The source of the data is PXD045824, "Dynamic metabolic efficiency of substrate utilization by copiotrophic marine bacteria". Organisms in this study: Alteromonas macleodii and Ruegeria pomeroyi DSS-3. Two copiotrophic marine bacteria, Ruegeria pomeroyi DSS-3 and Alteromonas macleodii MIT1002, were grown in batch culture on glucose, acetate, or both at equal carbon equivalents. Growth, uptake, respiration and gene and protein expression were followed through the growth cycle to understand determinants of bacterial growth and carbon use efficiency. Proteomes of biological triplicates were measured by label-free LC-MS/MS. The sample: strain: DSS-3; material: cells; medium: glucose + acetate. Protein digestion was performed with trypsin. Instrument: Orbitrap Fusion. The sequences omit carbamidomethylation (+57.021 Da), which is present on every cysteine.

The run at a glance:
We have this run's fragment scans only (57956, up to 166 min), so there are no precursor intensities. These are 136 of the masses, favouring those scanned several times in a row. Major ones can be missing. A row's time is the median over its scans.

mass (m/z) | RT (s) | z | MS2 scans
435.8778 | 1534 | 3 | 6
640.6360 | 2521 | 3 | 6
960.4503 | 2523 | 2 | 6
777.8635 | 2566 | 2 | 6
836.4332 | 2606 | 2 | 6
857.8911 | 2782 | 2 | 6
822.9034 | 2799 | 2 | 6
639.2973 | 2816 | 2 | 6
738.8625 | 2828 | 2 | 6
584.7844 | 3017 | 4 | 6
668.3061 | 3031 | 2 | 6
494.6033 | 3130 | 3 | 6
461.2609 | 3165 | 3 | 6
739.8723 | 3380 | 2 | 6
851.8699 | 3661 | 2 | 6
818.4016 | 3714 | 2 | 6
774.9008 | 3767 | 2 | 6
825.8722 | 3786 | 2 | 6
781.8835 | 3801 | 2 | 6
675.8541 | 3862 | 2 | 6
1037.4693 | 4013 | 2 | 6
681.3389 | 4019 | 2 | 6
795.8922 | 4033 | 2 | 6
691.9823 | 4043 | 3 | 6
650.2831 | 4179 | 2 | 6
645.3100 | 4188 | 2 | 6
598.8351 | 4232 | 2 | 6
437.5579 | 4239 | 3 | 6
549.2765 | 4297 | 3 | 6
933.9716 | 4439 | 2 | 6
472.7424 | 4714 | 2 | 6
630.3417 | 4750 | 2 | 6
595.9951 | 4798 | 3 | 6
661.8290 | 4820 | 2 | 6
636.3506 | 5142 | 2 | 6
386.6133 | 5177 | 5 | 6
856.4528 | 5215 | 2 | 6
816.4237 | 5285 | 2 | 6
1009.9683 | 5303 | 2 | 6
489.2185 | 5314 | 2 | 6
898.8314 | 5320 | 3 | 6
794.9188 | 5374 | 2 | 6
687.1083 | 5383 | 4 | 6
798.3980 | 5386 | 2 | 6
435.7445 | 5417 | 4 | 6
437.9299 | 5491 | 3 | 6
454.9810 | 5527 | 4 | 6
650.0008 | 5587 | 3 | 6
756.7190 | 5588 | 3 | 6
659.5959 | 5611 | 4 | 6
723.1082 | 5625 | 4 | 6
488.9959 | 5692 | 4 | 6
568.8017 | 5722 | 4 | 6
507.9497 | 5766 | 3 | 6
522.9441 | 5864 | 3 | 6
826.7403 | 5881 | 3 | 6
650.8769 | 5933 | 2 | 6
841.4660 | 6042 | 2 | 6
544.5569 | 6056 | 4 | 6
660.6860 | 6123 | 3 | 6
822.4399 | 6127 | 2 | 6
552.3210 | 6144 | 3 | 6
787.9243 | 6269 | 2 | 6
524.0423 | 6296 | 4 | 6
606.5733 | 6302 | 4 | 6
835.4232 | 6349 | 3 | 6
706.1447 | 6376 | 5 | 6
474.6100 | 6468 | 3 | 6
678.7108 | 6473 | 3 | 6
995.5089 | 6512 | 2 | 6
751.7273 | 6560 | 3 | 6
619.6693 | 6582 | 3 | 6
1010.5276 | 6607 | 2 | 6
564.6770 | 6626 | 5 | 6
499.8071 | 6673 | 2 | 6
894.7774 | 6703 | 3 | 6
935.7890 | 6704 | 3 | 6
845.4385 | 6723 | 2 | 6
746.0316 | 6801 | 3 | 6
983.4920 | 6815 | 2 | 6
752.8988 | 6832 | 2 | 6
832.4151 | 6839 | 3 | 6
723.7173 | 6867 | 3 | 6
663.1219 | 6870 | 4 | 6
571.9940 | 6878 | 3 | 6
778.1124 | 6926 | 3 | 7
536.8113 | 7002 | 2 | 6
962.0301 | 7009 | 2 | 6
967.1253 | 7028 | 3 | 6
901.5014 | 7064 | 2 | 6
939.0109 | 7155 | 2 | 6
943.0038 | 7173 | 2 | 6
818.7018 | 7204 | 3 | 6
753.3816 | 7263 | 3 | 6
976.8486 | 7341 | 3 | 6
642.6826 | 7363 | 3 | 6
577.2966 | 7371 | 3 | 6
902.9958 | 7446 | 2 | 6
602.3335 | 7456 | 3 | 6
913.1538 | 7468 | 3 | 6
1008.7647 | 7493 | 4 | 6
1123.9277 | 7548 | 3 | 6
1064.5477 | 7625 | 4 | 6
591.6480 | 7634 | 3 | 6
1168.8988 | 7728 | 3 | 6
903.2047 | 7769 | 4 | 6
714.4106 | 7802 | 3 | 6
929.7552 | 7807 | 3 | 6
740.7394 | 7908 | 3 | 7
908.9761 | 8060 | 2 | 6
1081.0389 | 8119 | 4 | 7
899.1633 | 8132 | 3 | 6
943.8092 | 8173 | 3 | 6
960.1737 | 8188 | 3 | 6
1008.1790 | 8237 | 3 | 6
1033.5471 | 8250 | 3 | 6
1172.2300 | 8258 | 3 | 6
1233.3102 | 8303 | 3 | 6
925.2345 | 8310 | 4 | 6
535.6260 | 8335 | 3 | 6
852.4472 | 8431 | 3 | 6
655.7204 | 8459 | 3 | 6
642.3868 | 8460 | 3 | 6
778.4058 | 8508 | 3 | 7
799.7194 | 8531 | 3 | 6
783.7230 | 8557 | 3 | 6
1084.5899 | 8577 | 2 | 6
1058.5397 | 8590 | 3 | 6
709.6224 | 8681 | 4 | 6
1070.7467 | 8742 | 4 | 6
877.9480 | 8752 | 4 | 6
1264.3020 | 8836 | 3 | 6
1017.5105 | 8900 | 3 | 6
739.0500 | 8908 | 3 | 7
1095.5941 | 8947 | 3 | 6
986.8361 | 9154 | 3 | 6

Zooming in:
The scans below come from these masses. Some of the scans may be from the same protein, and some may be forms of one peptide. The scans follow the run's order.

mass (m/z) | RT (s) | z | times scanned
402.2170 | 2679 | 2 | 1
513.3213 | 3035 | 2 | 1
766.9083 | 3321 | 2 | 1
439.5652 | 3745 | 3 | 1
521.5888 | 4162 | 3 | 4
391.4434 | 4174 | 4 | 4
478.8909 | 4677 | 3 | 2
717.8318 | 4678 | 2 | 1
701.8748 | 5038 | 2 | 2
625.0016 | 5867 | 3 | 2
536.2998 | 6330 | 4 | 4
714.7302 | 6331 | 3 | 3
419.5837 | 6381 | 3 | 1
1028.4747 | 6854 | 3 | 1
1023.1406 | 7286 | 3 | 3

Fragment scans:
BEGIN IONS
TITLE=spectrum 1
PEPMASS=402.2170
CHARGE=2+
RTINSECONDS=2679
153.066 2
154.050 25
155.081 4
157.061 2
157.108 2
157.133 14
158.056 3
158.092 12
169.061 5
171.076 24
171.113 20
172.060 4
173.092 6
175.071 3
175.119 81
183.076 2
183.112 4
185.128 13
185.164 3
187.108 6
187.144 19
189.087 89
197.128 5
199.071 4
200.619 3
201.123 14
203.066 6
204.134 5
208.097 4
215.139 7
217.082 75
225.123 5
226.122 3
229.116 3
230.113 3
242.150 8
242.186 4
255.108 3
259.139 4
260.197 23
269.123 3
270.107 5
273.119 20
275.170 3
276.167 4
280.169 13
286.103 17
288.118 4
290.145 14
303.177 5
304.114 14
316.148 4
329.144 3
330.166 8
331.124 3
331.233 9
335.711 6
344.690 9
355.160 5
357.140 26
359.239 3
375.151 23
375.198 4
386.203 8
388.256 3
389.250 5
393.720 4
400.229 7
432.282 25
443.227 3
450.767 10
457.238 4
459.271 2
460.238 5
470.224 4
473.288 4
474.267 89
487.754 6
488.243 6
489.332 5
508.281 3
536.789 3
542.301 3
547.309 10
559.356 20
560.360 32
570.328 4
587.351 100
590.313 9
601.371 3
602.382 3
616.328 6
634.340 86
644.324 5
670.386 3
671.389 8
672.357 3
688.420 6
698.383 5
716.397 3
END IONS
Explained peaks:
| m/z | ion |
|---|---|
| 175.119 | y(1) |
| 290.145 | y(2) |
| 474.267 | y(4) |
| 587.351 | y(5) |
| 716.397 | y(6) |
| 217.082 | b(2) |
| 330.166 | b(3) |
| 157.108 | y(1)-18 |
| 158.092 | y(1)-17 |
| 273.119 | y(2)-17 |
| 386.203 | y(3)-17 |
| 457.238 | y(4)-17 |
| 570.328 | y(5)-17 |
| 698.383 | y(6)-18 |
| 199.071 | b(2)-18 |
| 189.087 | a(2) |
| 157.133 | LA-28 internal |
| 185.128 | LA internal |
Proposed sequence: SELAIDR (0.50) / SELALDR (0.50)
Source protein: Glutamate/glutamine/aspartate/asparagine ABC transporter, ATP-binding protein (SPO0522, Q5LW21)
Probable co-eluting peptide: GLSDTALK (2+, m/z 402.73): b(2) 171.113, y(2) 260.197, y(3) 331.233, y(4) 432.282, y(5) 547.309, y(6) 634.340

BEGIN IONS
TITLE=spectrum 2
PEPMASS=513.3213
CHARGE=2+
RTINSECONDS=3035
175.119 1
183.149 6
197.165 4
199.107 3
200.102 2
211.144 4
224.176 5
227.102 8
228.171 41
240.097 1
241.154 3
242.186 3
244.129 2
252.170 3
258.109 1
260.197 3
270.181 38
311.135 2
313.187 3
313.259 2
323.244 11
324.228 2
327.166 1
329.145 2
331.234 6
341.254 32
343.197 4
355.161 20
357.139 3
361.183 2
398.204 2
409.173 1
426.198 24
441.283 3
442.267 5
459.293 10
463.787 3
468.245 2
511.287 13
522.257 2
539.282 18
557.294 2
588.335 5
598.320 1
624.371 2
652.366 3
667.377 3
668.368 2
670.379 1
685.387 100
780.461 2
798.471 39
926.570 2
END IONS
Explained peaks:
| m/z | ion |
|---|---|
| 260.197 | y(2) |
| 331.234 | y(3) |
| 459.293 | y(4) |
| 588.335 | y(5) |
| 685.387 | y(6) |
| 343.197 | y(6)(2+) |
| 798.471 | y(7) |
| 926.570 | y(8) |
| 463.787 | y(8)(2+) |
| 228.171 | b(2) |
| 341.254 | b(3) |
| 242.186 | y(2)-18 |
| 441.283 | y(4)-18 |
| 442.267 | y(4)-17 |
| 667.377 | y(6)-18 |
| 780.461 | y(7)-18 |
| 211.144 | b(2)-17 |
| 323.244 | b(3)-18 |
| 324.228 | b(3)-17 |
| 313.259 | a(3) |
| 199.107 | PE-28 internal |
| 200.102 | QA internal |
| 227.102 | PE internal |
| 240.097 | EQ-18 internal |
| 258.109 | EQ internal |
| 311.135 | EQA-18 internal |
| 313.187 | QAL internal |
| 329.145 | EQA internal |
| 355.161 | PEQ internal |
| 426.198 | PEQA internal |
| 468.245 | IPEQ internal |
| 539.282 | PEQAL internal |
Proposed sequence: VKIPEQALK (0.99)
Source protein: Glutamate/glutamine/aspartate/asparagine ABC transporter, ATP-binding protein (SPO0522, Q5LW21)

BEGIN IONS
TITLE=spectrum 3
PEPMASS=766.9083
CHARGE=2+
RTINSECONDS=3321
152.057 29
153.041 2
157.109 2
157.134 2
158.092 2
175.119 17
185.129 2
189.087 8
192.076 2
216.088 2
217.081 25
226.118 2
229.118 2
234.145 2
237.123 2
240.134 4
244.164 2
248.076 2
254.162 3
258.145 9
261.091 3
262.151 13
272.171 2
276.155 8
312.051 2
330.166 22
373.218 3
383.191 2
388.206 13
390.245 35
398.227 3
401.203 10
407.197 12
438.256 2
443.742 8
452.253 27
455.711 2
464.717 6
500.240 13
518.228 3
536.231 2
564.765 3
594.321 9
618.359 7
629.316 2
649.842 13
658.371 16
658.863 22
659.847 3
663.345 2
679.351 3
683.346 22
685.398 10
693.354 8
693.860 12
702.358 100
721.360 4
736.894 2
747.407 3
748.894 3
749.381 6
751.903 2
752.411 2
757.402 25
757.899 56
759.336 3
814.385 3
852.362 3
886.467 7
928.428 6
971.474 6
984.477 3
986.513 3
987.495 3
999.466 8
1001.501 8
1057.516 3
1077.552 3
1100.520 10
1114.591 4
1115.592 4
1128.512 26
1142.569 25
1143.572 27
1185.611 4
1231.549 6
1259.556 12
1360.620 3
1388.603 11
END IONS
Explained peaks:
| m/z | ion |
|---|---|
| 234.145 | y(2) |
| 390.245 | y(3) |
| 618.359 | y(5) |
| 747.407 | y(6) |
| 452.253 | y(7)(2+) |
| 658.371 | y(11)(2+) |
| 217.081 | b(2) |
| 330.166 | b(3) |
| 401.203 | b(4) |
| 629.316 | b(6) |
| 1142.569 | b(10) |
| 649.842 | b(11)(2+) |
| 693.354 | b(12)(2+) |
| 373.218 | y(3)-17 |
| 886.467 | y(7)-17 |
| 443.742 | y(7)-17(2+) |
| 1001.501 | y(8)-17 |
| 1114.591 | y(9)-17 |
| 1185.611 | y(10)-17 |
| 383.191 | b(4)-18 |
| 189.087 | a(2) |
| 757.402 | parent-18(2+) |
| 757.899 | parent-17(2+) |
| 693.860 | b(12)(2+) 13C |
| 1115.592 | y(9)-17 13C |
| 1143.572 | b(10) 13C |
Proposed sequence: SELAIDREIDRSK isolated at M+1 (0.99)
Source protein: Glutamate/glutamine/aspartate/asparagine ABC transporter, ATP-binding protein (SPO0522, Q5LW21)

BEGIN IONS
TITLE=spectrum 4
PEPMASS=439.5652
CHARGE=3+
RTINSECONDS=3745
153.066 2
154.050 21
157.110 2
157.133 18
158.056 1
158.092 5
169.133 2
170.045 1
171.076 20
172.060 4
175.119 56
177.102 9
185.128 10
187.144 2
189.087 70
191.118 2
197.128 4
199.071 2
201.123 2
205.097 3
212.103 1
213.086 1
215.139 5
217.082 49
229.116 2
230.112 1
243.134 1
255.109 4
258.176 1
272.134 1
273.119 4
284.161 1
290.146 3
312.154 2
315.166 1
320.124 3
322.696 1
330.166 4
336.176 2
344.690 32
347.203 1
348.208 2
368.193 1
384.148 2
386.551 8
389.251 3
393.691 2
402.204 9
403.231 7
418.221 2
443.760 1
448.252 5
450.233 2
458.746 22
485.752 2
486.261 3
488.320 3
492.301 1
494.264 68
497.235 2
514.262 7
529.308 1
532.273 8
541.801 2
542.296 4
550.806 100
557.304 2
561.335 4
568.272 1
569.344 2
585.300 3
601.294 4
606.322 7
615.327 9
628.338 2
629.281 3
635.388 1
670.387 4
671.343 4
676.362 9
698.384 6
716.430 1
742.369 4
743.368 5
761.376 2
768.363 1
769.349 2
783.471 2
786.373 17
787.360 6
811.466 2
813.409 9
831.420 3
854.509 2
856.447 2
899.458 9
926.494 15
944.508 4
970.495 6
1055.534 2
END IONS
Explained peaks:
| m/z | ion |
|---|---|
| 175.119 | y(1) |
| 290.146 | y(2) |
| 403.231 | y(3) |
| 532.273 | y(4) |
| 344.690 | y(5)(2+) |
| 402.204 | y(6)(2+) |
| 458.746 | y(7)(2+) |
| 494.264 | y(8)(2+) |
| 550.806 | y(9)(2+) |
| 615.327 | y(10)(2+) |
| 217.082 | b(2) |
| 330.166 | b(3) |
| 157.110 | y(1)-18 |
| 158.092 | y(1)-17 |
| 272.134 | y(2)-18 |
| 273.119 | y(2)-17 |
| 514.262 | y(4)-18 |
| 671.343 | y(5)-17 |
| 336.176 | y(5)-17(2+) |
| 786.373 | y(6)-17 |
| 393.691 | y(6)-17(2+) |
| 899.458 | y(7)-17 |
| 450.233 | y(7)-17(2+) |
| 970.495 | y(8)-17 |
| 485.752 | y(8)-17(2+) |
| 541.801 | y(9)-18(2+) |
| 542.296 | y(9)-17(2+) |
| 606.322 | y(10)-18(2+) |
| 199.071 | b(2)-18 |
| 312.154 | b(3)-18 |
| 189.087 | a(2) |
| 157.133 | LA-28 internal |
| 185.128 | LA internal |
| 201.123 | ID-28 internal |
| 215.139 | EL-28 internal |
| 229.116 | ID internal |
| 243.134 | EL internal |
Proposed sequence: SELAIDREIDR (0.99)
Source protein: Glutamate/glutamine/aspartate/asparagine ABC transporter, ATP-binding protein (SPO0522, Q5LW21)

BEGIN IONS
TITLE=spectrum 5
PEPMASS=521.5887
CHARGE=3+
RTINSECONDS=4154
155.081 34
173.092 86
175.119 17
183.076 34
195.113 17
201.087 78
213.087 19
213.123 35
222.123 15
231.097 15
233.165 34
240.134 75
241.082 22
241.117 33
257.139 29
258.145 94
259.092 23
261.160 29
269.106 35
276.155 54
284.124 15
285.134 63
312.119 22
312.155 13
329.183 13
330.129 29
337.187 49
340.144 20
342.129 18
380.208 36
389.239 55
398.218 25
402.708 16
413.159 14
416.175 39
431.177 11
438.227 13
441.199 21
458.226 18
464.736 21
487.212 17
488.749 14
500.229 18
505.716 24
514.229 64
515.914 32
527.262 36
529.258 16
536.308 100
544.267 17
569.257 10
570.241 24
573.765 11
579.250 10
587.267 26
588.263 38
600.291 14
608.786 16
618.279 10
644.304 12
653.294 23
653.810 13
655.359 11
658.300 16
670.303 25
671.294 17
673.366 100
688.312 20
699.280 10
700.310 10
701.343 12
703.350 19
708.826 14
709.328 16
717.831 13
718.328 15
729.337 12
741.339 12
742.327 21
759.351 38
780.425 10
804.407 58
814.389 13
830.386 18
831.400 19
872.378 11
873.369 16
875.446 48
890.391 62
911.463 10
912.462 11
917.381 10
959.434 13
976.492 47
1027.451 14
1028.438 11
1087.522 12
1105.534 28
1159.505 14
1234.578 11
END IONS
Explained peaks:
| m/z | ion |
|---|---|
| 276.155 | y(2) |
| 389.239 | y(3) |
| 536.308 | y(4) |
| 673.366 | y(5) |
| 337.187 | y(5)(2+) |
| 804.407 | y(6) |
| 402.708 | y(6)(2+) |
| 875.446 | y(7) |
| 438.227 | y(7)(2+) |
| 976.492 | y(8) |
| 488.749 | y(8)(2+) |
| 1105.534 | y(9) |
| 1234.578 | y(10) |
| 717.831 | y(12)(2+) |
| 258.145 | b(2) |
| 329.183 | b(3) |
| 458.226 | b(4) |
| 587.267 | b(5) |
| 688.312 | b(6) |
| 759.351 | b(7) |
| 890.391 | b(8) |
| 1027.451 | b(9) |
| 514.229 | b(9)(2+) |
| 644.304 | b(11)(2+) |
| 708.826 | b(12)(2+) |
| 655.359 | y(5)-18 |
| 1087.522 | y(9)-18 |
| 544.267 | y(9)-18(2+) |
| 608.786 | y(10)-18(2+) |
| 240.134 | b(2)-18 |
| 241.117 | b(2)-17 |
| 312.155 | b(3)-17 |
| 441.199 | b(4)-17 |
| 569.257 | b(5)-18 |
| 570.241 | b(5)-17 |
| 285.134 | b(5)-18(2+) |
| 670.303 | b(6)-18 |
| 671.294 | b(6)-17 |
| 741.339 | b(7)-18 |
| 742.327 | b(7)-17 |
| 872.378 | b(8)-18 |
| 873.369 | b(8)-17 |
| 505.716 | b(9)-17(2+) |
| 579.250 | b(10)-17(2+) |
| 700.310 | b(12)-17(2+) |
| 515.914 | parent-17(3+) |
| 155.081 | TA-18 internal |
| 173.092 | TA internal |
| 183.076 | EA-18 internal |
| 201.087 | EA internal |
| 213.087 | ET-18 internal |
| 231.097 | ET internal |
| 233.165 | FL-28 internal |
| 241.082 | EE-18 internal |
| 259.092 | EE internal |
| 261.160 | FL internal |
| 269.106 | MH internal |
| 312.119 | EAE-18 internal |
| 330.129 | EAE internal |
| 340.144 | AMH internal |
| 398.218 | HFL internal |
| 416.175 | MHF internal |
| 431.177 | AEET internal |
| 487.212 | AMHF internal |
| 527.262 | HFLE internal |
| 529.258 | MHFL internal |
| 709.328 | b(12)(2+) 13C |
| 718.328 | y(12)(2+) 13C |
Proposed sequence: KEAEETAMHFLEK (0.99)
Source protein: Glutamate/glutamine/aspartate/asparagine ABC transporter, ATP-binding protein (SPO0522, Q5LW21)

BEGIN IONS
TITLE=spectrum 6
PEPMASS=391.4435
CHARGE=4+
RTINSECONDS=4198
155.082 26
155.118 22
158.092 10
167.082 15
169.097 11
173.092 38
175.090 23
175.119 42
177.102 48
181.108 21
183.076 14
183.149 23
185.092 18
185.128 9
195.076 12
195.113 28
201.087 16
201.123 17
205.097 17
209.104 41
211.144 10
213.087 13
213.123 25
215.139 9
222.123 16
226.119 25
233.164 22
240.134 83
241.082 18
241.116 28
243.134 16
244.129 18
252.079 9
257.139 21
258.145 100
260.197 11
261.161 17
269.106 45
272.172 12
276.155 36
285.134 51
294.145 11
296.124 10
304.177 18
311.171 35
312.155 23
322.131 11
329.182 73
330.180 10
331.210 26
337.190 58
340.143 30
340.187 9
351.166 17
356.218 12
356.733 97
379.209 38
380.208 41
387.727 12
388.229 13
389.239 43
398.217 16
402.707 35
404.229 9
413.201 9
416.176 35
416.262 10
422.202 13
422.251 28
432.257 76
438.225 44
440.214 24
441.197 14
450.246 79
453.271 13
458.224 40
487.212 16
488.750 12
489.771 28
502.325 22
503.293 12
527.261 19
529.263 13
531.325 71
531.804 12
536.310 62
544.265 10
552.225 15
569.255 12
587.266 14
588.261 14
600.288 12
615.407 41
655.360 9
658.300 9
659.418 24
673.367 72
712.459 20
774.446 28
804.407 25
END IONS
Same neutral mass as scan 5, at another charge. Shared peaks include scan 5's y(3), y(4), y(5), y(5)(2+), y(6), y(6)(2+), y(7)(2+) and y(8)(2+).
Explained peaks:
| m/z | ion |
|---|---|
| 276.155 | y(2) |
| 389.239 | y(3) |
| 536.310 | y(4) |
| 673.367 | y(5) |
| 337.190 | y(5)(2+) |
| 804.407 | y(6) |
| 402.707 | y(6)(2+) |
| 438.225 | y(7)(2+) |
| 488.750 | y(8)(2+) |
| 258.145 | b(2) |
| 329.182 | b(3) |
| 458.224 | b(4) |
| 587.266 | b(5) |
| 655.360 | y(5)-18 |
| 544.265 | y(9)-18(2+) |
| 240.134 | b(2)-18 |
| 241.116 | b(2)-17 |
| 311.171 | b(3)-18 |
| 312.155 | b(3)-17 |
| 440.214 | b(4)-18 |
| 441.197 | b(4)-17 |
| 569.255 | b(5)-18 |
| 285.134 | b(5)-18(2+) |
| 340.143 | AMH internal |
| 398.217 | HFL internal |
| 416.176 | MHF internal |
| 487.212 | AMHF internal |
| 527.261 | HFLE internal |
Proposed sequence: KEAEETAMHFLEK (0.99)
Source protein: Glutamate/glutamine/aspartate/asparagine ABC transporter, ATP-binding protein (SPO0522, Q5LW21)
Probable co-eluting peptide: HALGAMGFDKVTGVR (4+, m/z 390.46): y(1) 175.119, b(2) 209.104, y(3) 331.210, b(4) 379.209, y(4) 432.257, b(5) 450.246, y(5) 531.325, y(6) 659.418, y(7) 774.446

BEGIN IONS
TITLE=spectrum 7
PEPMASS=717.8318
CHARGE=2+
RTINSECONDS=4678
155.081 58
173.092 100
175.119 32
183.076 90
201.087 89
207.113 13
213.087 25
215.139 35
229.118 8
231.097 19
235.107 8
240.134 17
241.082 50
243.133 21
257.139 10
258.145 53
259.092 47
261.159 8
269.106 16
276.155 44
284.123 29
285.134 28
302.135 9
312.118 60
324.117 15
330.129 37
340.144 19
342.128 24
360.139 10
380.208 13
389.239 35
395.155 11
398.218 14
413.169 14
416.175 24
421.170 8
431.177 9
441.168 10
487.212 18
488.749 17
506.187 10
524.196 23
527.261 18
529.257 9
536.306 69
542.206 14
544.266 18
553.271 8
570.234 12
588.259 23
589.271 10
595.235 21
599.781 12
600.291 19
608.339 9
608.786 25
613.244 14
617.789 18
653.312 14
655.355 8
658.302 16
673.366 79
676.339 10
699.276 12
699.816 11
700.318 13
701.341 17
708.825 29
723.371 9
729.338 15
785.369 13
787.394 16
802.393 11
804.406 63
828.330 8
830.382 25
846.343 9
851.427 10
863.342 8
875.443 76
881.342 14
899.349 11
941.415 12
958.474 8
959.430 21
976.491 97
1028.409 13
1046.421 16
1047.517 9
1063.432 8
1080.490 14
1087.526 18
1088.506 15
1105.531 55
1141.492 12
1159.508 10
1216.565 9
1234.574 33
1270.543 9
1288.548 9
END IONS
Relative to scan 5, this peptide measures about 128.10 Da lighter. The peaks in common include that scan's y(4), y(5), y(6), y(7), y(8), y(8)(2+), y(9) and y(10). Shifted by that mass: scan 5's b(3) to 201.087 (b(2) here), b(4) to 330.129 (b(3) here), b(9) to 899.349 (b(8) here).
Explained peaks:
| m/z | ion |
|---|---|
| 276.155 | y(2) |
| 389.239 | y(3) |
| 536.306 | y(4) |
| 673.366 | y(5) |
| 804.406 | y(6) |
| 875.443 | y(7) |
| 976.491 | y(8) |
| 488.749 | y(8)(2+) |
| 1105.531 | y(9) |
| 553.271 | y(9)(2+) |
| 1234.574 | y(10) |
| 617.789 | y(10)(2+) |
| 653.312 | y(11)(2+) |
| 201.087 | b(2) |
| 330.129 | b(3) |
| 899.349 | b(8) |
| 1046.421 | b(9) |
| 1159.508 | b(10) |
| 1288.548 | b(11) |
| 258.145 | y(2)-18 |
| 655.355 | y(5)-18 |
| 958.474 | y(8)-18 |
| 1087.526 | y(9)-18 |
| 1088.506 | y(9)-17 |
| 544.266 | y(9)-18(2+) |
| 1216.565 | y(10)-18 |
| 608.786 | y(10)-18(2+) |
| 183.076 | b(2)-18 |
| 312.118 | b(3)-18 |
| 542.206 | b(5)-18 |
| 613.244 | b(6)-18 |
| 881.342 | b(8)-18 |
| 1028.409 | b(9)-18 |
| 1141.492 | b(10)-18 |
| 1270.543 | b(11)-18 |
| 173.092 | a(2) |
| 302.135 | a(3) |
| 708.825 | parent-18(2+) |
| 213.087 | ET-18 internal |
| 231.097 | ET internal |
| 241.082 | EE-18 internal |
| 257.139 | HF-28 internal |
| 259.092 | EE internal |
| 261.159 | FL internal |
| 269.106 | MH internal |
| 285.134 | HF internal |
| 340.144 | AMH internal |
| 342.128 | EET-18 internal |
| 360.139 | EET internal |
| 398.218 | HFL internal |
| 416.175 | MHF internal |
| 431.177 | AEET internal |
| 487.212 | AMHF internal |
| 527.261 | HFLE internal |
| 529.257 | MHFL internal |
Proposed sequence: EAEETAMHFLEK (0.99)
Source protein: Glutamate/glutamine/aspartate/asparagine ABC transporter, ATP-binding protein (SPO0522, Q5LW21)
Probable co-eluting peptide: ELLDNGADFAATAK (2+, m/z 718.36): b(2) 243.133, y(6) 608.339, y(7) 723.371, y(9) 851.427, y(11) 1080.490

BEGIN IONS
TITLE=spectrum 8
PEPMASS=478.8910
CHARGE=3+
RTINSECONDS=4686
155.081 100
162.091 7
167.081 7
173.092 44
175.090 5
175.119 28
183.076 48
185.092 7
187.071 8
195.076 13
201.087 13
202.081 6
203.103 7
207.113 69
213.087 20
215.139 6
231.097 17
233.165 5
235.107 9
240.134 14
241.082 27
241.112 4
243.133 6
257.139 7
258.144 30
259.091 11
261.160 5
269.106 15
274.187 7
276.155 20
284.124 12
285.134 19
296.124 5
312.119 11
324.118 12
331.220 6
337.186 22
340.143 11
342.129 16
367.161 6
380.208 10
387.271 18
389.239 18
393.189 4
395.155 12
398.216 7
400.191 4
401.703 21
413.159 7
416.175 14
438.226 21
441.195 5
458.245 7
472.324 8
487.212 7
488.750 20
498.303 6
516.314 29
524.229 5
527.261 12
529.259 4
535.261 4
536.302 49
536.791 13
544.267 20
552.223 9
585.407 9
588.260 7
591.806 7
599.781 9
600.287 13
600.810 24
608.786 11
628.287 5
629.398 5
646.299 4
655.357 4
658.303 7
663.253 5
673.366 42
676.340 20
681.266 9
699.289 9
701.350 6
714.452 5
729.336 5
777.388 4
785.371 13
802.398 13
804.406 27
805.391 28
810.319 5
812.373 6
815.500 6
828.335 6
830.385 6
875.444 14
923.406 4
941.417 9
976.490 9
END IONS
The same neutral mass as scan 7, in a different charge state and at about the same time. Shared peaks include scan 7's y(2), y(3), y(4), y(5), y(6), y(7), y(8) and y(8)(2+).
Explained peaks:
| m/z | ion |
|---|---|
| 276.155 | y(2) |
| 389.239 | y(3) |
| 536.302 | y(4) |
| 673.366 | y(5) |
| 337.186 | y(5)(2+) |
| 804.406 | y(6) |
| 875.444 | y(7) |
| 438.226 | y(7)(2+) |
| 976.490 | y(8) |
| 488.750 | y(8)(2+) |
| 201.087 | b(2) |
| 258.144 | y(2)-18 |
| 655.357 | y(5)-18 |
| 544.267 | y(9)-18(2+) |
| 608.786 | y(10)-18(2+) |
| 183.076 | b(2)-18 |
| 312.119 | b(3)-18 |
| 173.092 | a(2) |
| 340.143 | AMH internal |
| 398.216 | HFL internal |
| 416.175 | MHF internal |
| 487.212 | AMHF internal |
| 527.261 | HFLE internal |
| 529.259 | MHFL internal |
Proposed sequence: EAEETAMHFLEK (0.99)
Source protein: Glutamate/glutamine/aspartate/asparagine ABC transporter, ATP-binding protein (SPO0522, Q5LW21)

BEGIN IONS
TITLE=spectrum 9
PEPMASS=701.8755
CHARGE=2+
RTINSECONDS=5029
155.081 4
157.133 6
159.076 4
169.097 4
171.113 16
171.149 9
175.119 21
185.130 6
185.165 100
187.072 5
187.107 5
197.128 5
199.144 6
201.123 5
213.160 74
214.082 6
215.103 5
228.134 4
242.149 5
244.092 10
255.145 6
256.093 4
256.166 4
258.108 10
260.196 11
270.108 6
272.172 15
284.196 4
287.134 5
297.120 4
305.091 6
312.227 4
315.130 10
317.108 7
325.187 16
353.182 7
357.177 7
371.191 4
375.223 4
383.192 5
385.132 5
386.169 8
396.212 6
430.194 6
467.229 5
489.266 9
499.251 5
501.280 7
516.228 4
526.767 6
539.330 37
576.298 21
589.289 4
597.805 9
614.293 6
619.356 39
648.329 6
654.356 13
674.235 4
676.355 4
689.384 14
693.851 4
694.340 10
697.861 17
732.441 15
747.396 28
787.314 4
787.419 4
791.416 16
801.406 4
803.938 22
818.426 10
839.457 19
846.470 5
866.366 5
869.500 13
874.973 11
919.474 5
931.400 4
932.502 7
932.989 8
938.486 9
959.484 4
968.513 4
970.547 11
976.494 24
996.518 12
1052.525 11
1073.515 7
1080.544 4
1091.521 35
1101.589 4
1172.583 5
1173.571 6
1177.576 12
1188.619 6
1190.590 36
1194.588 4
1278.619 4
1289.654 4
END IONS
Explained peaks:
| m/z | ion |
|---|---|
| 260.196 | y(2) |
| 375.223 | y(3) |
| 489.266 | y(4) |
| 576.298 | y(5) |
| 689.384 | y(6) |
| 818.426 | y(7) |
| 919.474 | y(8) |
| 976.494 | y(9) |
| 1091.521 | y(10) |
| 1190.590 | y(11) |
| 1289.654 | y(12) |
| 213.160 | b(2) |
| 312.227 | b(3) |
| 801.406 | y(7)-17 |
| 1073.515 | y(10)-18 |
| 1172.583 | y(11)-18 |
| 1173.571 | y(11)-17 |
| 185.165 | a(2) |
| 317.108 | SND internal |
| 371.191 | VVDG internal |
| 430.194 | LSND internal |
Proposed sequence: IVVDGTELSNDLK (0.99)
Source protein: Glutamate/glutamine/aspartate/asparagine ABC transporter, ATP-binding protein (SPO0522, Q5LW21)
Probable co-eluting peptide: IGADAALVVTPYYNRPTQR (3+, m/z 702.38): b(2) 171.113, y(1) 175.119, b(3) 242.149, b(4) 357.177, b(6) 499.251, y(4) 501.280

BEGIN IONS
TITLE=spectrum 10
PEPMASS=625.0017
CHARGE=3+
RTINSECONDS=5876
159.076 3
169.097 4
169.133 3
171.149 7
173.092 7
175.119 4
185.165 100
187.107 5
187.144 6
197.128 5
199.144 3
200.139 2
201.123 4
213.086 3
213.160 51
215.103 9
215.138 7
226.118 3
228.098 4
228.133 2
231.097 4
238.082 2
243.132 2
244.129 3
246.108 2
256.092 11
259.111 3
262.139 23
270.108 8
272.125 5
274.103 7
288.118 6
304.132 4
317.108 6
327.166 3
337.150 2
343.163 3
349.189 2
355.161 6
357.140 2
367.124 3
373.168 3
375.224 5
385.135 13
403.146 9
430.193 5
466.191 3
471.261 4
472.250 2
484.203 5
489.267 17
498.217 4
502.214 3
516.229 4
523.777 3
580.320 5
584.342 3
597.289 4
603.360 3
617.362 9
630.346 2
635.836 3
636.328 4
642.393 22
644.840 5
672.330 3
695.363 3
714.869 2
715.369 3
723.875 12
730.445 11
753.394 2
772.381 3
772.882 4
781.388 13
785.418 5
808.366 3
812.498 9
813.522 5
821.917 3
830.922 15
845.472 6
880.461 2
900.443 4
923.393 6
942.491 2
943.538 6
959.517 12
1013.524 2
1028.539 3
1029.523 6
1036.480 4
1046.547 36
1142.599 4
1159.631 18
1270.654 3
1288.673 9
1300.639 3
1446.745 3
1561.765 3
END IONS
Compared with scan 9, the neutral mass is about 470.25 Da heavier. The peaks in common include that scan's b(2). Moved by the same mass: that scan's y(2) to 730.445 (y(6) here), y(3) to 845.472 (y(7) here), y(4) to 959.517 (y(8) here), y(5) to 1046.547 (y(9) here), y(6) to 1159.631 (y(10) here).
Explained peaks:
| m/z | ion |
|---|---|
| 262.139 | y(2) |
| 375.224 | y(3) |
| 489.267 | y(4) |
| 617.362 | y(5) |
| 730.445 | y(6) |
| 845.472 | y(7) |
| 959.517 | y(8) |
| 1046.547 | y(9) |
| 523.777 | y(9)(2+) |
| 1159.631 | y(10) |
| 580.320 | y(10)(2+) |
| 1288.673 | y(11) |
| 644.840 | y(11)(2+) |
| 695.363 | y(12)(2+) |
| 1446.745 | y(13) |
| 723.875 | y(13)(2+) |
| 1561.765 | y(14) |
| 781.388 | y(14)(2+) |
| 830.922 | y(15)(2+) |
| 880.461 | y(16)(2+) |
| 213.160 | b(2) |
| 244.129 | y(2)-18 |
| 471.261 | y(4)-18 |
| 942.491 | y(8)-17 |
| 1029.523 | y(9)-17 |
| 1142.599 | y(10)-17 |
| 1270.654 | y(11)-18 |
| 635.836 | y(11)-18(2+) |
| 636.328 | y(11)-17(2+) |
| 714.869 | y(13)-18(2+) |
| 772.381 | y(14)-18(2+) |
| 772.882 | y(14)-17(2+) |
| 821.917 | y(15)-18(2+) |
| 185.165 | a(2) |
| 159.076 | GT internal |
| 171.149 | VV-28 internal |
| 187.107 | VD-28 internal |
| 199.144 | VV internal |
| 200.139 | NI-28 internal |
| 201.123 | LS internal |
| 213.086 | TE-18 internal |
| 215.103 | VD internal |
| 215.138 | EL-28 internal |
| 228.133 | NI internal |
| 231.097 | TE internal |
| 243.132 | EL internal |
| 256.092 | DGT-18 internal |
| 270.108 | GTE-18 internal |
| 272.125 | VDG internal |
| 274.103 | DGT internal |
| 288.118 | GTE internal |
| 317.108 | SND internal |
| 343.163 | NDL internal |
| 403.146 | DGTE internal |
| 430.193 | LSND internal |
| 715.369 | y(13)-18(2+) 13C |
Proposed sequence: IVVDGTELSNDLKNIDK (0.99)
Source protein: Glutamate/glutamine/aspartate/asparagine ABC transporter, ATP-binding protein (SPO0522, Q5LW21)
Probable co-eluting peptide: TAMMGIPVLASR (2+, m/z 623.84): b(2) 173.092, y(1) 175.119, b(3) 304.132, y(6) 642.393, y(8) 812.498, y(9) 943.538

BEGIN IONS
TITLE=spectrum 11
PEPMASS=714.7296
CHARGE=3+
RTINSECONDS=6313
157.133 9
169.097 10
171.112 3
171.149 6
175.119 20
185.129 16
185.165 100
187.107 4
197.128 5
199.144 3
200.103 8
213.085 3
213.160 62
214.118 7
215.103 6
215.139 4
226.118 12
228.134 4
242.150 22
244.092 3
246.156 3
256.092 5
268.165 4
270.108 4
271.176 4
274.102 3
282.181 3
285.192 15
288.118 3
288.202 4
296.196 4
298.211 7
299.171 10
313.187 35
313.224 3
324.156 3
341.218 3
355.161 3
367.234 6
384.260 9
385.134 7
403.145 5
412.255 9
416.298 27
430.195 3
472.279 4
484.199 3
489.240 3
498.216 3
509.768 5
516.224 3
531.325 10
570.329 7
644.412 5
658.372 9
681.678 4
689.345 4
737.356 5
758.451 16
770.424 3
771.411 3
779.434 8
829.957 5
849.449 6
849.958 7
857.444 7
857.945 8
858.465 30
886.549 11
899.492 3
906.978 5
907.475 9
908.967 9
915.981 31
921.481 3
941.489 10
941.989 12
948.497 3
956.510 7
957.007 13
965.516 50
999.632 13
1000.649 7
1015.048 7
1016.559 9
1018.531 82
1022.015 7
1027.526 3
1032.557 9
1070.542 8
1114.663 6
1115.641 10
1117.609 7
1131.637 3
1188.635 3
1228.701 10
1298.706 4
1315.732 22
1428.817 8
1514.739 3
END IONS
Against scan 10, this peptide measures about 269.18 Da heavier. The peaks in common include scan 10's b(2). Shifted by that mass: scan 10's y(2) to 531.325 (y(4) here), y(3) to 644.412 (y(5) here), y(4) to 758.451 (y(6) here), y(5) to 886.549 (y(7) here), y(6) to 999.632 (y(8) here).
Explained peaks:
| m/z | ion |
|---|---|
| 175.119 | y(1) |
| 288.202 | y(2) |
| 416.298 | y(3) |
| 531.325 | y(4) |
| 644.412 | y(5) |
| 758.451 | y(6) |
| 886.549 | y(7) |
| 999.632 | y(8) |
| 1114.663 | y(9) |
| 1228.701 | y(10) |
| 1315.732 | y(11) |
| 658.372 | y(11)(2+) |
| 1428.817 | y(12) |
| 779.434 | y(13)(2+) |
| 829.957 | y(14)(2+) |
| 858.465 | y(15)(2+) |
| 915.981 | y(16)(2+) |
| 965.516 | y(17)(2+) |
| 1015.048 | y(18)(2+) |
| 213.160 | b(2) |
| 271.176 | y(2)-17 |
| 1298.706 | y(11)-17 |
| 770.424 | y(13)-18(2+) |
| 849.958 | y(15)-17(2+) |
| 906.978 | y(16)-18(2+) |
| 907.475 | y(16)-17(2+) |
| 956.510 | y(17)-18(2+) |
| 957.007 | y(17)-17(2+) |
| 185.165 | a(2) |
| 171.149 | VV-28 internal |
| 187.107 | VD-28 internal |
| 199.144 | VV internal |
| 215.103 | VD internal |
| 228.134 | NI internal |
| 256.092 | DGT-18 internal |
| 270.108 | GTE-18 internal |
| 274.102 | DGT internal |
| 288.118 | GTE internal |
| 403.145 | DGTE internal |
| 430.195 | LSND internal |
Proposed sequence: IVVDGTELSNDLKNIDKIR (0.99)
Source protein: Glutamate/glutamine/aspartate/asparagine ABC transporter, ATP-binding protein (SPO0522, Q5LW21)

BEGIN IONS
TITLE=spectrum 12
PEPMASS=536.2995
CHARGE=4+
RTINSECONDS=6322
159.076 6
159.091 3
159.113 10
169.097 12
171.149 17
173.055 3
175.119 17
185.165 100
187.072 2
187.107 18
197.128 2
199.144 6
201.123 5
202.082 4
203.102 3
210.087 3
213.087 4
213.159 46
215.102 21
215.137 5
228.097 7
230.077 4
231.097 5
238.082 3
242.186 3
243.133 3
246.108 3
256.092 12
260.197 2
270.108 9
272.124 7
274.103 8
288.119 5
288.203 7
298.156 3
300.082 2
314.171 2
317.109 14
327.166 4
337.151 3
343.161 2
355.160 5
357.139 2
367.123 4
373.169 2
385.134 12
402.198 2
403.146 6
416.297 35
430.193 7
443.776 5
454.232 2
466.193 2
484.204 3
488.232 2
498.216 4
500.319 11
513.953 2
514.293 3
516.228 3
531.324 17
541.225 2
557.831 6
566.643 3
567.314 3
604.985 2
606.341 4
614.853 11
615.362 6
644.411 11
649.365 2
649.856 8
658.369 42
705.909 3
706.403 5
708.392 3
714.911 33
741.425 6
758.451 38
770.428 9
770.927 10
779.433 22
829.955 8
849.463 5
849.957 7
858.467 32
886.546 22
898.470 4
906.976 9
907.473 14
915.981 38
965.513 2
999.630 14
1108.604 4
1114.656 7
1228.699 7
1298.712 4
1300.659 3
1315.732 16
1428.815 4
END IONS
Same neutral mass as scan 11, at another charge and at about the same time. Recurring here: that scan's y(11), y(11)(2+), y(12), y(13)(2+), y(14)(2+), y(15)(2+), y(16)(2+) and y(17)(2+).
Explained peaks:
| m/z | ion |
|---|---|
| 175.119 | y(1) |
| 288.203 | y(2) |
| 416.297 | y(3) |
| 531.324 | y(4) |
| 644.411 | y(5) |
| 758.451 | y(6) |
| 886.546 | y(7) |
| 443.776 | y(7)(2+) |
| 999.630 | y(8) |
| 500.319 | y(8)(2+) |
| 1114.656 | y(9) |
| 557.831 | y(9)(2+) |
| 1228.699 | y(10) |
| 614.853 | y(10)(2+) |
| 1315.732 | y(11) |
| 658.369 | y(11)(2+) |
| 1428.815 | y(12) |
| 714.911 | y(12)(2+) |
| 779.433 | y(13)(2+) |
| 829.955 | y(14)(2+) |
| 858.467 | y(15)(2+) |
| 915.981 | y(16)(2+) |
| 965.513 | y(17)(2+) |
| 213.159 | b(2) |
| 514.293 | y(4)-17 |
| 741.425 | y(6)-17 |
| 606.341 | y(10)-17(2+) |
| 1298.712 | y(11)-17 |
| 649.365 | y(11)-18(2+) |
| 649.856 | y(11)-17(2+) |
| 705.909 | y(12)-18(2+) |
| 706.403 | y(12)-17(2+) |
| 770.428 | y(13)-18(2+) |
| 770.927 | y(13)-17(2+) |
| 849.463 | y(15)-18(2+) |
| 849.957 | y(15)-17(2+) |
| 906.976 | y(16)-18(2+) |
| 907.473 | y(16)-17(2+) |
| 567.314 | b(6)-18 |
| 185.165 | a(2) |
| 159.076 | GT internal |
| 171.149 | VV-28 internal |
| 173.055 | DG internal |
| 187.107 | VD-28 internal |
| 199.144 | VV internal |
| 201.123 | LS internal |
| 202.082 | SN internal |
| 203.102 | TE-28 internal |
| 213.087 | TE-18 internal |
| 215.102 | VD internal |
| 215.137 | EL-28 internal |
| 230.077 | ND internal |
| 231.097 | TE internal |
| 242.186 | LK internal |
| 243.133 | EL internal |
| 256.092 | DGT-18 internal |
| 270.108 | GTE-18 internal |
| 272.124 | VDG internal |
| 274.103 | DGT internal |
| 288.119 | GTE internal |
| 314.171 | VVD internal |
| 317.109 | SND internal |
| 343.161 | NDL internal |
| 373.169 | VDGT internal |
| 403.146 | DGTE internal |
| 430.193 | LSND internal |
Proposed sequence: IVVDGTELSNDLKNIDKIR (0.99)
Source protein: Glutamate/glutamine/aspartate/asparagine ABC transporter, ATP-binding protein (SPO0522, Q5LW21)

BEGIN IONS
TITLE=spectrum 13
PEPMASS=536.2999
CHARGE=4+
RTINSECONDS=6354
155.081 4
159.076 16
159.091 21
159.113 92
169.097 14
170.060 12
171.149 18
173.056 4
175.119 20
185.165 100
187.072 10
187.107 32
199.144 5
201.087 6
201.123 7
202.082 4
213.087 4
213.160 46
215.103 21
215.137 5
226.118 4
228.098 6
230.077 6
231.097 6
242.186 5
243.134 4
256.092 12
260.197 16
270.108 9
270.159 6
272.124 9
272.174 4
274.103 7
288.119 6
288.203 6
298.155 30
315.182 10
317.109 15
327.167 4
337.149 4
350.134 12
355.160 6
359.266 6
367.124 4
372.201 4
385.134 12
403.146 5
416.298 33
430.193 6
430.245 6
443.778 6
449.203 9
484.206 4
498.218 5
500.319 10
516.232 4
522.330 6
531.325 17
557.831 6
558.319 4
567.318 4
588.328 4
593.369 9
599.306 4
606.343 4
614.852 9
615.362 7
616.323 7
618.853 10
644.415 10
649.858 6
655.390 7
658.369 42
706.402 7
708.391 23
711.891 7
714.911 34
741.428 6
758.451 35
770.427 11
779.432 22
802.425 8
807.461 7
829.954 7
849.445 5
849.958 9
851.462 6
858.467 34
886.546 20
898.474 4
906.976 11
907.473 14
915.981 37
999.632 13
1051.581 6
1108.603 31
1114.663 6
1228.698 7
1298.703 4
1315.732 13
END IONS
The same precursor as scan 12. The peaks in common include scan 12's y(10)(2+), y(11), y(11)(2+), y(12)(2+), y(13)(2+), y(14)(2+), y(15)(2+) and y(16)(2+).
Explained peaks:
| m/z | ion |
|---|---|
| 175.119 | y(1) |
| 288.203 | y(2) |
| 416.298 | y(3) |
| 531.325 | y(4) |
| 758.451 | y(6) |
| 886.546 | y(7) |
| 443.778 | y(7)(2+) |
| 999.632 | y(8) |
| 500.319 | y(8)(2+) |
| 1114.663 | y(9) |
| 557.831 | y(9)(2+) |
| 1228.698 | y(10) |
| 614.852 | y(10)(2+) |
| 1315.732 | y(11) |
| 658.369 | y(11)(2+) |
| 714.911 | y(12)(2+) |
| 779.432 | y(13)(2+) |
| 829.954 | y(14)(2+) |
| 858.467 | y(15)(2+) |
| 915.981 | y(16)(2+) |
| 213.160 | b(2) |
| 741.428 | y(6)-17 |
| 606.343 | y(10)-17(2+) |
| 1298.703 | y(11)-17 |
| 649.858 | y(11)-17(2+) |
| 706.402 | y(12)-17(2+) |
| 770.427 | y(13)-18(2+) |
| 849.958 | y(15)-17(2+) |
| 906.976 | y(16)-18(2+) |
| 907.473 | y(16)-17(2+) |
| 567.318 | b(6)-18 |
| 185.165 | a(2) |
| 159.076 | GT internal |
| 171.149 | VV-28 internal |
| 173.056 | DG internal |
| 187.107 | VD-28 internal |
| 199.144 | VV internal |
| 201.123 | LS internal |
| 202.082 | SN internal |
| 213.087 | TE-18 internal |
| 215.103 | VD internal |
| 215.137 | EL-28 internal |
| 230.077 | ND internal |
| 231.097 | TE internal |
| 242.186 | LK internal |
| 243.134 | EL internal |
| 256.092 | DGT-18 internal |
| 270.108 | GTE-18 internal |
| 272.124 | VDG internal |
| 274.103 | DGT internal |
| 288.119 | GTE internal |
| 317.109 | SND internal |
| 403.146 | DGTE internal |
| 430.193 | LSND internal |
Proposed sequence: IVVDGTELSNDLKNIDKIR (0.99)
Source protein: Glutamate/glutamine/aspartate/asparagine ABC transporter, ATP-binding protein (SPO0522, Q5LW21)

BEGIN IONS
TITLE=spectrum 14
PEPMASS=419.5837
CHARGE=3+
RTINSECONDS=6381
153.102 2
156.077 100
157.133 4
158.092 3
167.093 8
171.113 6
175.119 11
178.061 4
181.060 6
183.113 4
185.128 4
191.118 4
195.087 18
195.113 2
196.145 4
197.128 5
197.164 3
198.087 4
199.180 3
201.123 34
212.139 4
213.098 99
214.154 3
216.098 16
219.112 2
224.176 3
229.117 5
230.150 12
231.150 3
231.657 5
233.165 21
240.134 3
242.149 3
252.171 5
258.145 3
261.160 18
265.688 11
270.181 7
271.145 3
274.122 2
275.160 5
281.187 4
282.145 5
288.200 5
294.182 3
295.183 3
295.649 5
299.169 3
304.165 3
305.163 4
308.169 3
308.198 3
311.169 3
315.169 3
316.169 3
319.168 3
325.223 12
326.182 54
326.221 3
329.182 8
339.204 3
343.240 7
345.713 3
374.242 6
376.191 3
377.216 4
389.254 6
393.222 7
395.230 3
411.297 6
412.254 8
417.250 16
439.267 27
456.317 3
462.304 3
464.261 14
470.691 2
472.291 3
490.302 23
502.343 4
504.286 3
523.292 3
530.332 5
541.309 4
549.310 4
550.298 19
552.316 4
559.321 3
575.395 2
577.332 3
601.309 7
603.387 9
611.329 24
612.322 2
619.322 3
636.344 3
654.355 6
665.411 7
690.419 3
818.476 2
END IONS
Explained peaks:
| m/z | ion |
|---|---|
| 156.077 | y(1) |
| 213.098 | y(2) |
| 326.182 | y(3) |
| 439.267 | y(4) |
| 654.355 | y(6) |
| 230.150 | b(2) |
| 490.302 | b(4) |
| 603.387 | b(5) |
| 690.419 | b(6) |
| 345.713 | b(6)(2+) |
| 818.476 | b(7) |
| 195.087 | y(2)-18 |
| 308.169 | y(3)-18 |
| 550.298 | y(5)-17 |
| 636.344 | y(6)-18 |
| 319.168 | y(6)-17(2+) |
| 212.139 | b(2)-18 |
| 325.223 | b(3)-18 |
| 472.291 | b(4)-18 |
| 462.304 | a(4) |
| 575.395 | a(5) |
| 171.113 | LG internal |
| 183.113 | LS-18 internal |
| 198.087 | SQ-18 internal |
| 201.123 | LS internal |
| 214.154 | QI-28 internal |
| 216.098 | SQ internal |
| 233.165 | LF-28 internal |
| 242.149 | QI internal |
| 261.160 | LF internal |
| 311.169 | LSQ-18 internal |
| 329.182 | LSQ internal |
| 374.242 | LFL internal |
| 389.254 | KLF internal |
| 412.254 | QILG internal |
Proposed sequence: TKLFLSQILGH (0.99)
Source protein: Glutamate/glutamine/aspartate/asparagine ABC transporter, ATP-binding protein (SPO0522, Q5LW21)

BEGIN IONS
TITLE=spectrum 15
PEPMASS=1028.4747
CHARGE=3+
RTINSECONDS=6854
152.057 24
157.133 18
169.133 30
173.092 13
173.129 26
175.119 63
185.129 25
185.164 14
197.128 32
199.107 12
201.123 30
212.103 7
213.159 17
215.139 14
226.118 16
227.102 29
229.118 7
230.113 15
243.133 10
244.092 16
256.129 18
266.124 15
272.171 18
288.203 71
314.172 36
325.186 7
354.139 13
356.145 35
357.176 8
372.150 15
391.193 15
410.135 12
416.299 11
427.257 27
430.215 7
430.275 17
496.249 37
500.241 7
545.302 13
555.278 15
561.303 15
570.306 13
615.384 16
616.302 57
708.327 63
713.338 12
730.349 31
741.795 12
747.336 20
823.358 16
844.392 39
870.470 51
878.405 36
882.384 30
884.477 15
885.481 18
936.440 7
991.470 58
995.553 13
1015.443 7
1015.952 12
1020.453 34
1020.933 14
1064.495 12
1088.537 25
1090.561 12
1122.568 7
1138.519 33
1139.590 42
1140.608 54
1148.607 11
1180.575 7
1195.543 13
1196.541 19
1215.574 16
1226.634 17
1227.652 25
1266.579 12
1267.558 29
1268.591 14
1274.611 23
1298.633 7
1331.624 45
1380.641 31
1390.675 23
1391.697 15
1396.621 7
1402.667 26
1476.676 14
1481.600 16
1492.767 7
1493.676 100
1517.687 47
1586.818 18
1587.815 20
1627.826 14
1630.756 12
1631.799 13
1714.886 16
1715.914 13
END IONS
Explained peaks:
| m/z | ion |
|---|---|
| 175.119 | y(1) |
| 391.193 | y(3) |
| 616.302 | y(5) |
| 730.349 | y(6) |
| 844.392 | y(7) |
| 991.470 | y(8) |
| 1138.519 | y(9) |
| 1267.558 | y(10) |
| 1396.621 | y(11) |
| 1493.676 | y(12) |
| 747.336 | y(12)(2+) |
| 213.159 | b(2) |
| 878.405 | b(8) |
| 1090.561 | b(10) |
| 185.164 | a(2) |
| 244.092 | DAG internal |
| 354.139 | EQN-18 internal |
| 356.145 | EPE internal |
| 357.176 | VEQ internal |
| 372.150 | EQN internal |
| 410.135 | FM[Oxidation]D internal |
Proposed sequence: VIFM[Oxidation]DAGQIVEQNEPEEFFNNPQSER (0.99)
Source protein: Glutamate/glutamine/aspartate/asparagine ABC transporter, ATP-binding protein (SPO0522, Q5LW21)
Probable co-eluting peptide: AIELIDAGGESMPLDDLAAR (2+, m/z 1029.01): b(2) 185.129, b(3) 314.172, b(4) 427.257, y(4) 430.275, y(5) 545.302, y(8) 870.470, y(10) 1088.537, y(12) 1274.611, y(13) 1331.624, y(14) 1402.667, y(15) 1517.687

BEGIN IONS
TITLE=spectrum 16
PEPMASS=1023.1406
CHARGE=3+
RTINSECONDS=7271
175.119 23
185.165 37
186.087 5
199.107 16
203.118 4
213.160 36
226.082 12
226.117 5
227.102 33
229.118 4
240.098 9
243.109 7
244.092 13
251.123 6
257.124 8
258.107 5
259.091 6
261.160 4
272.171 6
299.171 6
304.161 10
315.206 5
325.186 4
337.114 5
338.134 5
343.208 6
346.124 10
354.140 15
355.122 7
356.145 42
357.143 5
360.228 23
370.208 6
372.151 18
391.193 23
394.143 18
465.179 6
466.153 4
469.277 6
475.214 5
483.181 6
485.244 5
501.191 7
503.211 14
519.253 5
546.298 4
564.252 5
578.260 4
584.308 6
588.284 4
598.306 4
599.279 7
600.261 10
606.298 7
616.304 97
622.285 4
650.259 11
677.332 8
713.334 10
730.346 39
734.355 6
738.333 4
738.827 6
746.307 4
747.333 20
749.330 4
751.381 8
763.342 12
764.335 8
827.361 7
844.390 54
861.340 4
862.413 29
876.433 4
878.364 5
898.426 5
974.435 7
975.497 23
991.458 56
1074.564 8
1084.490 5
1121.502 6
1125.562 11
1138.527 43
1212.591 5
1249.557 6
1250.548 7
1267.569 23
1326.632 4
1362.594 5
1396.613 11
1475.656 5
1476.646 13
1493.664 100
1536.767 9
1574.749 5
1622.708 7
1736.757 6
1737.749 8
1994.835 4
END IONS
Relative to scan 15, this peptide measures about 16.00 Da lighter. Shared peaks include scan 15's y(6), y(7), y(8), y(9), y(10), y(11), y(12) and y(12)(2+). Moved by the same mass: scan 15's b(8) to 862.413, b(10) to 1074.564.
Explained peaks:
| m/z | ion |
|---|---|
| 175.119 | y(1) |
| 304.161 | y(2) |
| 391.193 | y(3) |
| 519.253 | y(4) |
| 616.304 | y(5) |
| 730.346 | y(6) |
| 844.390 | y(7) |
| 991.458 | y(8) |
| 1138.527 | y(9) |
| 1267.569 | y(10) |
| 1396.613 | y(11) |
| 1493.664 | y(12) |
| 747.333 | y(12)(2+) |
| 1622.708 | y(13) |
| 1736.757 | y(14) |
| 213.160 | b(2) |
| 360.228 | b(3) |
| 606.298 | b(5) |
| 677.332 | b(6) |
| 734.355 | b(7) |
| 862.413 | b(8) |
| 975.497 | b(9) |
| 1074.564 | b(10) |
| 1574.749 | b(14) |
| 251.123 | y(4)-18(2+) |
| 599.279 | y(5)-17 |
| 827.361 | y(7)-17 |
| 974.435 | y(8)-17 |
| 1121.502 | y(9)-17 |
| 1249.557 | y(10)-18 |
| 1250.548 | y(10)-17 |
| 1475.656 | y(12)-18 |
| 1476.646 | y(12)-17 |
| 738.333 | y(12)-18(2+) |
| 738.827 | y(12)-17(2+) |
| 588.284 | b(5)-18 |
| 185.165 | a(2) |
| 186.087 | GQ internal |
| 199.107 | EP-28 internal |
| 226.082 | NE-18 internal |
| 226.117 | PQ internal |
| 227.102 | EP internal |
| 229.118 | VE internal |
| 240.098 | EQ-18 internal |
| 243.109 | QN internal |
| 244.092 | NE internal |
| 257.124 | AGQ internal |
| 258.107 | EQ internal |
| 259.091 | EE internal |
| 261.160 | IF internal |
| 299.171 | GQI internal |
| 338.134 | EPE-18 internal |
| 354.140 | EQN-18 internal |
| 356.145 | EPE internal |
| 370.208 | AGQI internal |
| 372.151 | EQN internal |
| 394.143 | FMD internal |
| 465.179 | FMDA internal |
| 501.191 | EQNE internal |
| 503.211 | PEEF internal |
| 1737.749 | y(14) 13C |
Proposed sequence: VIFMDAGQIVEQNEPEEFFNNPQSER (0.99)
Source protein: Glutamate/glutamine/aspartate/asparagine ABC transporter, ATP-binding protein (SPO0522, Q5LW21)

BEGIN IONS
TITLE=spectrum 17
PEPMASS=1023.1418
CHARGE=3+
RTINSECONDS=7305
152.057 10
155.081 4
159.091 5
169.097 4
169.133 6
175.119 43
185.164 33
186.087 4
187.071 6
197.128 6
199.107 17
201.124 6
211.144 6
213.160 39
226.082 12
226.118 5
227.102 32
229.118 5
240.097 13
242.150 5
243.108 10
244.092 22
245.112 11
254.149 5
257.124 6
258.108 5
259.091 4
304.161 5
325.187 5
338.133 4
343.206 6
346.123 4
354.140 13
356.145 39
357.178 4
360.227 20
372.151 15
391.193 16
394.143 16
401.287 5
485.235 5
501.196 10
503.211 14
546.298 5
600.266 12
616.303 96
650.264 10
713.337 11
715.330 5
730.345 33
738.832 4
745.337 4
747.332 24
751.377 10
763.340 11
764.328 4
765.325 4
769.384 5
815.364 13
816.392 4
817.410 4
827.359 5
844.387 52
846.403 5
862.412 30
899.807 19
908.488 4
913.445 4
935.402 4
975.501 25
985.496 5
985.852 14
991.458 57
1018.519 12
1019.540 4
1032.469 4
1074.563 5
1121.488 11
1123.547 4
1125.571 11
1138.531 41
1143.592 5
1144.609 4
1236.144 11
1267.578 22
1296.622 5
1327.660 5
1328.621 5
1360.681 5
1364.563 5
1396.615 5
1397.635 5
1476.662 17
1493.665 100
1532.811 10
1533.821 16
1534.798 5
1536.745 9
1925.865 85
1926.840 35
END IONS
Same precursor as scan 16. The peaks in common include scan 16's y(6), y(7), y(8), y(9), y(10), y(11), y(12) and y(12)(2+).
Explained peaks:
| m/z | ion |
|---|---|
| 175.119 | y(1) |
| 304.161 | y(2) |
| 391.193 | y(3) |
| 616.303 | y(5) |
| 730.345 | y(6) |
| 844.387 | y(7) |
| 991.458 | y(8) |
| 1138.531 | y(9) |
| 1267.578 | y(10) |
| 1396.615 | y(11) |
| 1493.665 | y(12) |
| 747.332 | y(12)(2+) |
| 213.160 | b(2) |
| 360.227 | b(3) |
| 862.412 | b(8) |
| 975.501 | b(9) |
| 1074.563 | b(10) |
| 827.359 | y(7)-17 |
| 185.164 | a(2) |
| 186.087 | GQ internal |
| 187.071 | DA internal |
| 199.107 | EP-28 internal |
| 201.124 | VE-28 internal |
| 226.082 | NE-18 internal |
| 226.118 | PQ internal |
| 227.102 | EP internal |
| 229.118 | VE internal |
| 240.097 | EQ-18 internal |
| 242.150 | QI internal |
| 243.108 | QN internal |
| 244.092 | NE internal |
| 257.124 | AGQ internal |
| 258.108 | EQ internal |
| 259.091 | EE internal |
| 338.133 | EPE-18 internal |
| 354.140 | EQN-18 internal |
| 356.145 | EPE internal |
| 357.178 | VEQ internal |
| 372.151 | EQN internal |
| 394.143 | FMD internal |
| 501.196 | EQNE internal |
| 503.211 | PEEF internal |
| 764.328 | PEEFFN internal |
Proposed sequence: VIFMDAGQIVEQNEPEEFFNNPQSER (0.99)
Source protein: Glutamate/glutamine/aspartate/asparagine ABC transporter, ATP-binding protein (SPO0522, Q5LW21)

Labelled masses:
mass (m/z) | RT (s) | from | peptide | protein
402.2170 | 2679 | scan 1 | SELAIDR (I or L uncertain) | Glutamate/glutamine/aspartate/asparagine ABC transporter, ATP-binding protein (Q5LW21)
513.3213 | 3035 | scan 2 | VKIPEQALK | Glutamate/glutamine/aspartate/asparagine ABC transporter, ATP-binding protein (Q5LW21)
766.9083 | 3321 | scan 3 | SELAIDREIDRSK isolated at M+1 | Glutamate/glutamine/aspartate/asparagine ABC transporter, ATP-binding protein (Q5LW21)
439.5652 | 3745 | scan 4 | SELAIDREIDR | Glutamate/glutamine/aspartate/asparagine ABC transporter, ATP-binding protein (Q5LW21)
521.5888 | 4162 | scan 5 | KEAEETAMHFLEK | Glutamate/glutamine/aspartate/asparagine ABC transporter, ATP-binding protein (Q5LW21)
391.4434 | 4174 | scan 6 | KEAEETAMHFLEK | Glutamate/glutamine/aspartate/asparagine ABC transporter, ATP-binding protein (Q5LW21)
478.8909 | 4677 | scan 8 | EAEETAMHFLEK | Glutamate/glutamine/aspartate/asparagine ABC transporter, ATP-binding protein (Q5LW21)
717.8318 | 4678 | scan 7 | EAEETAMHFLEK | Glutamate/glutamine/aspartate/asparagine ABC transporter, ATP-binding protein (Q5LW21)
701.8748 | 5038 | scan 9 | IVVDGTELSNDLK | Glutamate/glutamine/aspartate/asparagine ABC transporter, ATP-binding protein (Q5LW21)
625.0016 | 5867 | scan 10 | IVVDGTELSNDLKNIDK | Glutamate/glutamine/aspartate/asparagine ABC transporter, ATP-binding protein (Q5LW21)
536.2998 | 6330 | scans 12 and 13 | IVVDGTELSNDLKNIDKIR | Glutamate/glutamine/aspartate/asparagine ABC transporter, ATP-binding protein (Q5LW21)
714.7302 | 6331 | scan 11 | IVVDGTELSNDLKNIDKIR | Glutamate/glutamine/aspartate/asparagine ABC transporter, ATP-binding protein (Q5LW21)
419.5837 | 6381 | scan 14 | TKLFLSQILGH | Glutamate/glutamine/aspartate/asparagine ABC transporter, ATP-binding protein (Q5LW21)
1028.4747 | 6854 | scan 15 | VIFM[Oxidation]DAGQIVEQNEPEEFFNNPQSER | Glutamate/glutamine/aspartate/asparagine ABC transporter, ATP-binding protein (Q5LW21)
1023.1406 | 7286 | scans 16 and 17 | VIFMDAGQIVEQNEPEEFFNNPQSER | Glutamate/glutamine/aspartate/asparagine ABC transporter, ATP-binding protein (Q5LW21)

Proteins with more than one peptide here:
- Scans 1, 2, 3, 4, 5, 6, 7, 8, 9, 10, 11, 12, 13, 14, 15, 16 and 17: 11 peptides of Glutamate/glutamine/aspartate/asparagine ABC transporter, ATP-binding protein (SPO0522, Q5LW21). These scans cover residues 2-14, 79-97, 132-153 and 227-263 of its 263 residues.